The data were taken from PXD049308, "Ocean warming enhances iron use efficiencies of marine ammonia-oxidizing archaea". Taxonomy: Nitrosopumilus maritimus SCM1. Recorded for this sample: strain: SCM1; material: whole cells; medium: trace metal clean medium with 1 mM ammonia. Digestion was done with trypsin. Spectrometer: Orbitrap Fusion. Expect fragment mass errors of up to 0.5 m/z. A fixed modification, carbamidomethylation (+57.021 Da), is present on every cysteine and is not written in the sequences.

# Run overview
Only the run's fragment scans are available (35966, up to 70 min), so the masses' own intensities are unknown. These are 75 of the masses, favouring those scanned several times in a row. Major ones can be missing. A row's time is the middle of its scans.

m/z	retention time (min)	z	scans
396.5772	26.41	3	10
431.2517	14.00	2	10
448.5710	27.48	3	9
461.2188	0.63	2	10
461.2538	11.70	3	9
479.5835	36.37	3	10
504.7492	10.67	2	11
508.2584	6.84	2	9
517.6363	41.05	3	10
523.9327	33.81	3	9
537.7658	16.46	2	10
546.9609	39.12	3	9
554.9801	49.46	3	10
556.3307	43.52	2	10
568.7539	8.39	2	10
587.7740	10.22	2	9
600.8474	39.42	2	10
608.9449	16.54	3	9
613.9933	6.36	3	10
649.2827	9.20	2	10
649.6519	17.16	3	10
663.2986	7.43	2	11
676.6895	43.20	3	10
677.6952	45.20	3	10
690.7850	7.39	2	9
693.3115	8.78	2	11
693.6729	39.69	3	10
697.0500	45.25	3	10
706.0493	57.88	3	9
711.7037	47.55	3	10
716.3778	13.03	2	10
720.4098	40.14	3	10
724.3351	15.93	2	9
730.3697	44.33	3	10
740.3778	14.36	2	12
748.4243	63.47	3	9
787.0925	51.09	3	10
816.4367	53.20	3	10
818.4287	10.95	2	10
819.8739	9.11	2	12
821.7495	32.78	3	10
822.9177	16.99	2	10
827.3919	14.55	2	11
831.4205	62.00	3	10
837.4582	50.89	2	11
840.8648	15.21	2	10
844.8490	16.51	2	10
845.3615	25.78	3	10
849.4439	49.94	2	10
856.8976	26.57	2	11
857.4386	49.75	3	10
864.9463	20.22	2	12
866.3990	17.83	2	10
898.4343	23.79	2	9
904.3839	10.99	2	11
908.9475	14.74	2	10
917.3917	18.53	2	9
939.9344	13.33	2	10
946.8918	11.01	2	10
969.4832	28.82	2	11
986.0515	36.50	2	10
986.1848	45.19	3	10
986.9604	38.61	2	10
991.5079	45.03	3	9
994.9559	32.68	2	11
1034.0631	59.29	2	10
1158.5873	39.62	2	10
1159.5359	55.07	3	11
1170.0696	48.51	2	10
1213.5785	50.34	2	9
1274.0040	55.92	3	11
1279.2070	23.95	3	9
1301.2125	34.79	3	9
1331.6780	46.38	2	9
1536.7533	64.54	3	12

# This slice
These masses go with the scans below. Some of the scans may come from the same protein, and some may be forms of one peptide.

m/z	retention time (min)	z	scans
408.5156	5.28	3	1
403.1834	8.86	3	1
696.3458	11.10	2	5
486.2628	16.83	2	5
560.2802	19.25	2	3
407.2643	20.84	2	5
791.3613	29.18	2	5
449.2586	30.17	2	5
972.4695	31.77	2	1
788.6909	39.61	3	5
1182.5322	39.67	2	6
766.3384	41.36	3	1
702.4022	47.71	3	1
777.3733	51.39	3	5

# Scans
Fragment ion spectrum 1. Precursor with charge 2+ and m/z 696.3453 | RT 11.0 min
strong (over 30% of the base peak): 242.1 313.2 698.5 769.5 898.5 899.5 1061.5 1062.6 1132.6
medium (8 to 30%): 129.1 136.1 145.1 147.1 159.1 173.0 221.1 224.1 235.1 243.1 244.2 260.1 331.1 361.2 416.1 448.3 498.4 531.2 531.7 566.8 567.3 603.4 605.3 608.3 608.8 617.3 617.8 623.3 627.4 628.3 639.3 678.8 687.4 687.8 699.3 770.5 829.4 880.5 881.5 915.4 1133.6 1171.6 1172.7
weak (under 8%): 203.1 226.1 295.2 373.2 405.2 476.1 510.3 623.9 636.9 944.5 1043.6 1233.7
Possible sequences:
* ASTAYEAAEHTIK 99%
Source protein: 4Fe-4S ferredoxin iron-sulfur binding domain protein (Nmar_0443, A9A5E0)
Labelled peaks: y1-H2O (129.1), Imm-Y (136.1), y1 (147.1), b2 (159.1), b3-H2O (242.1), b3 or y2 (260.1), b4-H2O (313.2), b4 (331.1), y3 (361.2), b5-H2O (476.1), y4 (498.4), y10++ or b11++ (566.8), b6-H2O (605.3), y11++ (617.3), b6 (623.3), y5 (627.4), prec-H2O++ (687.4), y6 (698.5), y6 isotope (699.3), y7 (769.5), y7 isotope (770.5), y8-H2O (880.5), y8 (898.5), y8 isotope (899.5), y9-H2O (1043.6), y9 (1061.5), y9 isotope (1062.6), y10 (1132.6), y10 isotope (1133.6), y11 (1233.7)

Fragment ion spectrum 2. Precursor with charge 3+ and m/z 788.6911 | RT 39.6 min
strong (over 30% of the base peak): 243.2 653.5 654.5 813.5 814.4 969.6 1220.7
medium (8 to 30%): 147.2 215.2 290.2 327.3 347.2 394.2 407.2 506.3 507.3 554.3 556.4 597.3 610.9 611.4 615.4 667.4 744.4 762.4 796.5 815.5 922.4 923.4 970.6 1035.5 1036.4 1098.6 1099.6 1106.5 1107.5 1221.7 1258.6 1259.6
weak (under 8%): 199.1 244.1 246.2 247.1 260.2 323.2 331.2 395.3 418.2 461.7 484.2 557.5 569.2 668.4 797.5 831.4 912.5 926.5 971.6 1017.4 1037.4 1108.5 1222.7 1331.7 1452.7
Possible sequences:
* EPDCIFCLACEGVCPPQAIK 99%
Source protein: 4Fe-4S ferredoxin iron-sulfur binding domain protein (Nmar_0443, A9A5E0)
Labelled peaks: y1 (147.2), a2 (199.1), y2-NH3 (243.2), y2 (260.2), y6++ (327.3), y3 (331.2), y7++ (407.2), b7++ (461.7), b4-H2O (484.2), y5 (556.4), y5 isotope (557.5), b5-H2O (597.3), b5 (615.4), y6 (653.5), y6 isotope (654.5), b6-H2O (744.4), b6 (762.4), y7-NH3 (796.5), y7 (813.5), y7 isotope (814.4), y8 (912.5), b7 (922.4), b7 isotope (923.4), y9 (969.6), y9 isotope (970.6), b8 (1035.5), b8 isotope (1036.4), y10 (1098.6), y10 isotope (1099.6), b9 (1106.5), b9 isotope (1107.5), y11 (1258.6), y11 isotope (1259.6), b12 (1452.7)

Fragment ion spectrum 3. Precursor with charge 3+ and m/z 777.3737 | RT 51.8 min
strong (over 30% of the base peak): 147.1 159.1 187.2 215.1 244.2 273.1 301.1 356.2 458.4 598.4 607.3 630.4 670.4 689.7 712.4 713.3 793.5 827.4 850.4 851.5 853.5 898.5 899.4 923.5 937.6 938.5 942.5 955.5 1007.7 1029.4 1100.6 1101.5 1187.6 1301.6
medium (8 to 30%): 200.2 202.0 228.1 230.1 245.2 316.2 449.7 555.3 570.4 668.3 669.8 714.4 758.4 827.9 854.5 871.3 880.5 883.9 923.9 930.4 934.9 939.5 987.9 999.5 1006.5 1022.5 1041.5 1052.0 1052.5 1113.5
Possible sequences:
* HYPSINWMNSYSGYLADIAK 99%
Source protein: A-type ATP synthase subunit A (atpA, A9A2R0)
Labelled peaks: y1 (147.1), Imm-W (159.1), y2-H2O (200.2), a2 (273.1), b2 (301.1), b7++ (449.7), a5 (570.4), b5 (598.4), y6 (630.4), b6 (712.4), b6 isotope (713.3), y7 (793.5), y8 (850.4), y8 isotope (851.5), b7-H2O (880.5), b7 (898.5), y16++ (923.5), y9 (937.6), y9 isotope (938.5), y18-H2O++ (1006.5), b8 (1029.4), y10 (1100.6), y10 isotope (1101.5), y11 (1187.6), y12 (1301.6)

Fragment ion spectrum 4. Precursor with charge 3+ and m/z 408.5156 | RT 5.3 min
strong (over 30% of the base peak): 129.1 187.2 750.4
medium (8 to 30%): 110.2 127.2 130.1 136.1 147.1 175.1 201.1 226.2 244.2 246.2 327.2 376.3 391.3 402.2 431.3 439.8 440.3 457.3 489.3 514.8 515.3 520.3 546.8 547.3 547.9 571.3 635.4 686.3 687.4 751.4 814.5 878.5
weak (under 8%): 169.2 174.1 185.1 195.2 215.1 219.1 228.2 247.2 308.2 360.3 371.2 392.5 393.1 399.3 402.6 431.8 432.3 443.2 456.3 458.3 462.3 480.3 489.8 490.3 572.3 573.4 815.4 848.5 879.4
Possible sequences:
* MDVKDDEM[Oxidation]PK 99%
Source protein: A-type ATP synthase subunit A (atpA, A9A2R0)
Labelled peaks: y1-H2O (129.1), y1 (147.1), a2 (219.1), y2-H2O (226.2), y2 (244.2), y3 (391.3), y7++ (439.8), b4-H2O (456.3), b4-NH3 (457.3), y8++ (489.3), y4 (520.3), y9++ (546.8), b5-H2O (571.3), y5 (635.4), b6-H2O (686.3), b6-H2O isotope (687.4), y6 (750.4), y6 isotope (751.4), y7 (878.5), y7 isotope (879.4)

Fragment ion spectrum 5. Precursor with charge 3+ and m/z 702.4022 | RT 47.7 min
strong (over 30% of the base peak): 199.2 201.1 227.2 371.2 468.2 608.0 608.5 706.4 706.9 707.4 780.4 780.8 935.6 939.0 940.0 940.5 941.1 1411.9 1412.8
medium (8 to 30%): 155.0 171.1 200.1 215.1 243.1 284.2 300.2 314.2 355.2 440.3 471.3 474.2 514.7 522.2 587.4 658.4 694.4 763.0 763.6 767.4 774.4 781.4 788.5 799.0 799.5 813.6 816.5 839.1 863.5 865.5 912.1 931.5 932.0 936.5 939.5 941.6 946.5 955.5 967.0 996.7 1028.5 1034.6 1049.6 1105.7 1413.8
Possible sequences:
* LLGPEALPDEEKLILEVAR 99%
Source protein: A-type ATP synthase subunit A (atpA, A9A2R0)
Labelled peaks: a2 (199.2), b2 (227.2), b3 (284.2), y8++ or y12+++ (471.3), y4 (474.2), y5 (587.4), y16+++ (608.0), b7 (694.4), y12++ (706.4), y13++ (763.0), y7 (813.6), b15++ (816.5), y17++ (940.0), y18++ (996.7), y12 (1411.9), y12 isotope (1412.8)

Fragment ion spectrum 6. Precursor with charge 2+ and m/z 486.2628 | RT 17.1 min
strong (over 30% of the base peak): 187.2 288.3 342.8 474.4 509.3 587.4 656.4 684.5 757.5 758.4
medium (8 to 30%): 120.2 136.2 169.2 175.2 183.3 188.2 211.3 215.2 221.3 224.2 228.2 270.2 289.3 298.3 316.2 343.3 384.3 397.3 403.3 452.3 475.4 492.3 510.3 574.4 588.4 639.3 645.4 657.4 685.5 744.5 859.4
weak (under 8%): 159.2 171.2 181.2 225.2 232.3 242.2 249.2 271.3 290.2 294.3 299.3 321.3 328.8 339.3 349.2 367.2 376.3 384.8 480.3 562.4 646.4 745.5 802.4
Possible sequences:
* EGTPLADIR 99%
Source protein: A-type ATP synthase subunit A (atpA, A9A2R0)
Labelled peaks: a2 (159.2), b2-H2O (169.2), y1 (175.2), b2 (187.2), b3-H2O (270.2), y2 (288.3), y5++ (294.3), y6++ (342.8), b4-H2O (367.2), y3 (403.3), y4 (474.4), y4 isotope (475.4), b5-H2O (480.3), y5 (587.4), y5 isotope (588.4), y6 (684.5), y6 isotope (685.5)

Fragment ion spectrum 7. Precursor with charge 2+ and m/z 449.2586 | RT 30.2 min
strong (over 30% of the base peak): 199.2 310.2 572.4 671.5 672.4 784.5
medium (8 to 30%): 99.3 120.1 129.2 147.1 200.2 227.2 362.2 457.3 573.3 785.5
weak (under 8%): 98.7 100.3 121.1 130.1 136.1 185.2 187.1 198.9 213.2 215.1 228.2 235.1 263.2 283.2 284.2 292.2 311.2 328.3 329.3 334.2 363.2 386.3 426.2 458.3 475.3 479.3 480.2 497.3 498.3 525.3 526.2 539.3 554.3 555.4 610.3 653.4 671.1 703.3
Possible sequences:
* LLVDFYK 99%
Source protein: A-type ATP synthase subunit A (atpA, A9A2R0)
Labelled peaks: Imm-F (120.1), y1-H2O (129.2), Imm-Y (136.1), y1 (147.1), a2 (199.2), b2 (227.2), y2-H2O (292.2), y2 (310.2), y3 (457.3), y3 isotope (458.3), y4-NH3 (555.4), y4 (572.4), y4 isotope (573.3), y5 (671.5), y5 isotope (672.4), y6 (784.5), y6 isotope (785.5)

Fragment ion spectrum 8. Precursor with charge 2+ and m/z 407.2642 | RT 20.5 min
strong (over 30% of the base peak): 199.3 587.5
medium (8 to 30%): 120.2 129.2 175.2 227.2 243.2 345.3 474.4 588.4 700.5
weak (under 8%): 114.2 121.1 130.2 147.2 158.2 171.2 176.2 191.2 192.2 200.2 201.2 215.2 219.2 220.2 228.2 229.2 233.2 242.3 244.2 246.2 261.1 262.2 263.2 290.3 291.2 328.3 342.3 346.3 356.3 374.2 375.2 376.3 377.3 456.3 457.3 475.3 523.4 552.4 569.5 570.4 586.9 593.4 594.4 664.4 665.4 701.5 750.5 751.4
Compared with scan 5, the neutral mass is about 1291.67 Da lighter. Recurring here: scan 5's b2, y4 and y5.
Possible sequences:
* LILEVAR 99%
Source protein: A-type ATP synthase subunit A (atpA, A9A2R0)
Labelled peaks: y1-NH3 (158.2), y1 (175.2), a2 (199.3), b2 (227.2), y2 (246.2), y3-NH3 (328.3), y3 (345.3), y4 (474.4), y4 isotope (475.3), y5-NH3 (570.4), y5 (587.5), y5 isotope (588.4), y6 (700.5), y6 isotope (701.5)

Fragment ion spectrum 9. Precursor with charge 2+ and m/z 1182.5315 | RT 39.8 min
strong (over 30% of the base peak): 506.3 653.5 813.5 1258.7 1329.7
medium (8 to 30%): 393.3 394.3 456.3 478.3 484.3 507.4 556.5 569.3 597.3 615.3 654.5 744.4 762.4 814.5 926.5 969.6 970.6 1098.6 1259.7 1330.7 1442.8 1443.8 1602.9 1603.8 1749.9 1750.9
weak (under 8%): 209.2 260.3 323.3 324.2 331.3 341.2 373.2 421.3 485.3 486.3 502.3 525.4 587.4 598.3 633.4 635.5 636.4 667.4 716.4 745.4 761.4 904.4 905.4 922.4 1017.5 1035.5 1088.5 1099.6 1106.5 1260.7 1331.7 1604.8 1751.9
Same neutral mass as scan 2, at another charge and at about the same time. The peaks in common include scan 2's y2, y3, y5, y6, y7, y9, y10 and y11.
Possible sequences:
* EPDCIFCLACEGVCPPQAIK 99%
Source protein: 4Fe-4S ferredoxin iron-sulfur binding domain protein (Nmar_0443, A9A5E0)
Labelled peaks: b2-H2O (209.2), y2 (260.3), b3-H2O (324.2), y3 (331.3), b4-H2O (484.3), b4-H2O isotope (485.3), b4 (502.3), y5 (556.5), a5 (587.4), b5-H2O (597.3), b5-H2O isotope (598.3), b5 (615.3), y6-H2O (635.5), y6 (653.5), y6 isotope (654.5), b6-H2O (744.4), b6 (762.4), y7 (813.5), y7 isotope (814.5), b7-H2O (904.4), b7 (922.4), y9 (969.6), y9 isotope (970.6), b8-H2O (1017.5), b8 (1035.5), b9-H2O (1088.5), y10 (1098.6), y10 isotope (1099.6), b9 (1106.5), y11 (1258.7), y11 isotope (1259.7), y12 (1329.7), y12 isotope (1330.7), y13 (1442.8), y13 isotope (1443.8), y14 (1602.9), y14 isotope (1603.8), y15 (1749.9), y15 isotope (1750.9)

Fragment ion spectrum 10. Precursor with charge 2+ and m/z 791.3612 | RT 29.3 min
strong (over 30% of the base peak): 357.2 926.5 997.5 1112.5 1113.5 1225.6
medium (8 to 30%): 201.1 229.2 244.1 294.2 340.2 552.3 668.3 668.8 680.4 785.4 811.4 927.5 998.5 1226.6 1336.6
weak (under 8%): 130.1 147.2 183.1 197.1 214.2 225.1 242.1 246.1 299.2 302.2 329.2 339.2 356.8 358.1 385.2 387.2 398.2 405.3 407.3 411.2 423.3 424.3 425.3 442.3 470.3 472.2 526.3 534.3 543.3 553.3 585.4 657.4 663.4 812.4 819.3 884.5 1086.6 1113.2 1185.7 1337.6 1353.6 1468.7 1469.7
Possible sequences:
* LDQLDADMQEEFK 99%
Source protein: A-type ATP synthase subunit A (atpA, A9A2R0)
Labelled peaks: y1-NH3 (130.1), y1 (147.2), a2 (201.1), b2 (229.2), y2 (294.2), a3 (329.2), b3-H2O (339.2), b3-NH3 (340.2), b3 (357.2), b3 isotope (358.1), y3-H2O (405.3), y3 (423.3), a4 (442.3), b4 (470.3), y4-H2O (534.3), y4 (552.3), y4 isotope (553.3), b5 (585.4), y5-NH3 (663.4), y11-H2O++ (668.3), y5 (680.4), y6 (811.4), y6 isotope (812.4), b8-H2O (884.5), y7 (926.5), y7 isotope (927.5), y8 (997.5), y8 isotope (998.5), y9 (1112.5), y10 (1225.6), y10 isotope (1226.6), y11-NH3 (1336.6), y11-NH3 isotope (1337.6), y11 (1353.6), y12 (1468.7), y12 isotope (1469.7)

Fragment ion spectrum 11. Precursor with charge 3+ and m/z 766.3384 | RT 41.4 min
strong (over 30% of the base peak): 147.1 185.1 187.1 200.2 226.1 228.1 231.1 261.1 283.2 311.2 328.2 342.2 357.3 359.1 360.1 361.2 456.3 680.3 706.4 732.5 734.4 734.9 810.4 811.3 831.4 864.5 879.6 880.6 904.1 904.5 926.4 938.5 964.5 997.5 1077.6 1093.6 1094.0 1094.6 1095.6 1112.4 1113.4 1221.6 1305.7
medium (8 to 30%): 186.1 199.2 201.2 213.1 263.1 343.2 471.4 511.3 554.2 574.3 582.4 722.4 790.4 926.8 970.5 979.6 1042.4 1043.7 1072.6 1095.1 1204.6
Against scan 10, the neutral mass is about 715.29 Da heavier. Recurring here: that scan's y1, y5, y6, y7, y8 and y9. Moved by the same mass: scan 10's b3 to 1072.6 (b9 here).
Possible sequences:
* DDEMPKLDQLDADMQEEFK 99%
Source protein: A-type ATP synthase subunit A (atpA, A9A2R0)
Labelled peaks: y1 (147.1), b2-H2O (213.1), b2 (231.1), b3 (360.1), b3 isotope (361.2), y5 (680.3), y12++ (734.9), y6 (811.3), y15++ (904.1), y7 (926.4), y8 (997.5), b9 (1072.6), y9 (1112.4)

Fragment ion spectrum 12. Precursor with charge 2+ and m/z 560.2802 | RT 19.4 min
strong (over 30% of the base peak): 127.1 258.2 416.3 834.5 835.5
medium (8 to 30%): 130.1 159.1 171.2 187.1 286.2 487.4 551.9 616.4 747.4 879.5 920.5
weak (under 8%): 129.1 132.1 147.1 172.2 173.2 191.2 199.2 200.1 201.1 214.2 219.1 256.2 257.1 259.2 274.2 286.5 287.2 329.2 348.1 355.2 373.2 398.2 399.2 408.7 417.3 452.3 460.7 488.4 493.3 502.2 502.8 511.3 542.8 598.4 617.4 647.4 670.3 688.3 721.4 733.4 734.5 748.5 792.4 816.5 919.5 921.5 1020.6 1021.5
Possible sequences:
* VWSMEAPTAK 99%
Source protein: 4Fe-4S ferredoxin iron-sulfur binding domain protein (Nmar_0443, A9A5E0)
Labelled peaks: y1-NH3 (130.1), y1 (147.1), Imm-W (159.1), y2-NH3 (201.1), a2 (258.2), b2 (286.2), b3-H2O (355.2), b3 (373.2), y4-H2O (398.2), y4 (416.3), y4 isotope (417.3), y5 (487.4), y5 isotope (488.4), y6-H2O (598.4), y6 (616.4), y6 isotope (617.4), y7 (747.4), y7 isotope (748.5), y8-H2O (816.5), y8 (834.5), y8 isotope (835.5), y9 (1020.6)

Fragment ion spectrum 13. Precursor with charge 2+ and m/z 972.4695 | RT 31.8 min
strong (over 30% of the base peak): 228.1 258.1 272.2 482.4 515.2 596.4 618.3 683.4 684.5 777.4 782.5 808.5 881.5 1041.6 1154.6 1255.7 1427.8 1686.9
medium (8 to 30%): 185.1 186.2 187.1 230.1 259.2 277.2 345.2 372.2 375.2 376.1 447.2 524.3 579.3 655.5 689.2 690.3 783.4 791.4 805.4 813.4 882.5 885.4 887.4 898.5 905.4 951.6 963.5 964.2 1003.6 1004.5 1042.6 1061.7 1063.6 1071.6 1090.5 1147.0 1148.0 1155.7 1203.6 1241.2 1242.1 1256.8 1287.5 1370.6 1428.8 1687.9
Possible sequences:
* AWSGDGDTLCVVSNPLPR 99%
Source protein: Uncharacterized protein (Nmar_1442, A9A3S6)
Labelled peaks: a2 (230.1), b2 (258.1), y2 (272.2), b3 (345.2), y4 (482.4), y5-NH3 (579.3), y5 (596.4), y6 (683.4), y6 isotope (684.5), b7 (689.2), y7 (782.5), y7 isotope (783.4), y8 (881.5), y8 isotope (882.5), b9-H2O (885.4), prec-H2O++ (963.5), y9 (1041.6), y9 isotope (1042.6), b10 (1063.6), y10 (1154.6), y10 isotope (1155.7), y11 (1255.7), y11 isotope (1256.8), y12 (1370.6), y13 (1427.8), y13 isotope (1428.8), y16 (1686.9), y16 isotope (1687.9)

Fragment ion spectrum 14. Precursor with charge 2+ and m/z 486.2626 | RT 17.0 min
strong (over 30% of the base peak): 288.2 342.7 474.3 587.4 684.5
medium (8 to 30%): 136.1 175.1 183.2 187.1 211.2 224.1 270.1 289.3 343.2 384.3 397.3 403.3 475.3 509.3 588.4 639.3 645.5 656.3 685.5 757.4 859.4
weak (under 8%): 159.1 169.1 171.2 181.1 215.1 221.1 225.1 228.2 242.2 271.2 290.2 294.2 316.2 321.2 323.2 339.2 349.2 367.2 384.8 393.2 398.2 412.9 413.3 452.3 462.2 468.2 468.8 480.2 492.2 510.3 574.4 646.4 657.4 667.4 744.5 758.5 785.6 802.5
Same precursor as scan 6 and at about the same time. The peaks in common include scan 6's y1, y2, y3, y4, y5, y5++, y6 and y6++.
Possible sequences:
* EGTPLADIR 99%
Source protein: A-type ATP synthase subunit A (atpA, A9A2R0)
Labelled peaks: a2 (159.1), b2-H2O (169.1), y1 (175.1), b2 (187.1), b3-H2O (270.1), y2 (288.2), y5++ (294.2), y6++ (342.7), b4-H2O (367.2), y7-H2O++ (384.3), y7++ (393.2), y3 (403.3), y4 (474.3), y4 isotope (475.3), b5-H2O (480.2), y5 (587.4), y5 isotope (588.4), a7 (656.3), y6 (684.5), y6 isotope (685.5), y7 (785.6)

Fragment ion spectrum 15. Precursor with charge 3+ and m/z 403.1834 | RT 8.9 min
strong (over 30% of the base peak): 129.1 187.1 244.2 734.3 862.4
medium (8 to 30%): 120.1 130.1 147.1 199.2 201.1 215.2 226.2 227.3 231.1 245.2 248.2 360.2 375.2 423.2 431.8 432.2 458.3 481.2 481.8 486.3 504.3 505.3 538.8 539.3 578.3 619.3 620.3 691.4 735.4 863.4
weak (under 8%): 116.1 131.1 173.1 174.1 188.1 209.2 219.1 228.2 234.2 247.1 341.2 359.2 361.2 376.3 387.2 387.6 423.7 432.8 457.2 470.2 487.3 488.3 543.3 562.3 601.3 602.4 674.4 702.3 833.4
Relative to scan 4, the neutral mass is about 16.00 Da lighter. Shared peaks include scan 4's y1 and y2. Moved by the same mass: that scan's y3 to 375.2, y4 to 504.3, y5 to 619.3, y6 to 734.3, y7 to 862.4.
Possible sequences:
* MDVKDDEMPK 99%
Source protein: A-type ATP synthase subunit A (atpA, A9A2R0)
Labelled peaks: y1-H2O (129.1), y1 (147.1), a2 (219.1), y2-H2O (226.2), y2 (244.2), b2 (247.1), y3 (375.2), y3 isotope (376.3), y7++ (431.8), b4-NH3 (457.2), y8++ (481.2), y4-H2O (486.3), y4 (504.3), y4 isotope (505.3), y9++ (538.8), y5-H2O (601.3), y5 (619.3), y5 isotope (620.3), y6 (734.3), y6 isotope (735.4), b7 (833.4), y7 (862.4), y7 isotope (863.4)

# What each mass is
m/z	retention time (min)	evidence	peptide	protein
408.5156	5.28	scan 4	MDVKDDEM[Oxidation]PK	atpA
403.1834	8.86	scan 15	MDVKDDEMPK	atpA
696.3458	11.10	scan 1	ASTAYEAAEHTIK	4Fe-4S ferredoxin iron-sulfur binding domain protein (A9A5E0)
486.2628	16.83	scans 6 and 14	EGTPLADIR	atpA
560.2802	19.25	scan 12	VWSMEAPTAK	4Fe-4S ferredoxin iron-sulfur binding domain protein (A9A5E0)
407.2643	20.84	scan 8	LILEVAR	atpA
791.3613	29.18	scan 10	LDQLDADMQEEFK	atpA
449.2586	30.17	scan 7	LLVDFYK	atpA
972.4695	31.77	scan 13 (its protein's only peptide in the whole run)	AWSGDGDTLCVVSNPLPR	Uncharacterized protein (A9A3S6) (rests on one peptide)
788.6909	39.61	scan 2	EPDCIFCLACEGVCPPQAIK	4Fe-4S ferredoxin iron-sulfur binding domain protein (A9A5E0)
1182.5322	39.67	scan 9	EPDCIFCLACEGVCPPQAIK	4Fe-4S ferredoxin iron-sulfur binding domain protein (A9A5E0)
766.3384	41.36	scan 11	DDEMPKLDQLDADMQEEFK	atpA
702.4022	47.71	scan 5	LLGPEALPDEEKLILEVAR	atpA
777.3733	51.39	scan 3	HYPSINWMNSYSGYLADIAK	atpA

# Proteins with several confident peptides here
- Scans 1, 2, 9 and 12: 3 peptides of 4Fe-4S ferredoxin iron-sulfur binding domain protein (Nmar_0443, A9A5E0). These scans cover residues 9-18, 218-230 and 291-310 of its 315 residues.
- Scans 3, 4, 5, 6, 7, 8, 10, 11, 14 and 15: 8 peptides of A-type ATP synthase subunit A (atpA, A9A2R0). These scans cover residues 426-445, 478-496, 526-532, 540-548 and 561-583 of its 592 residues.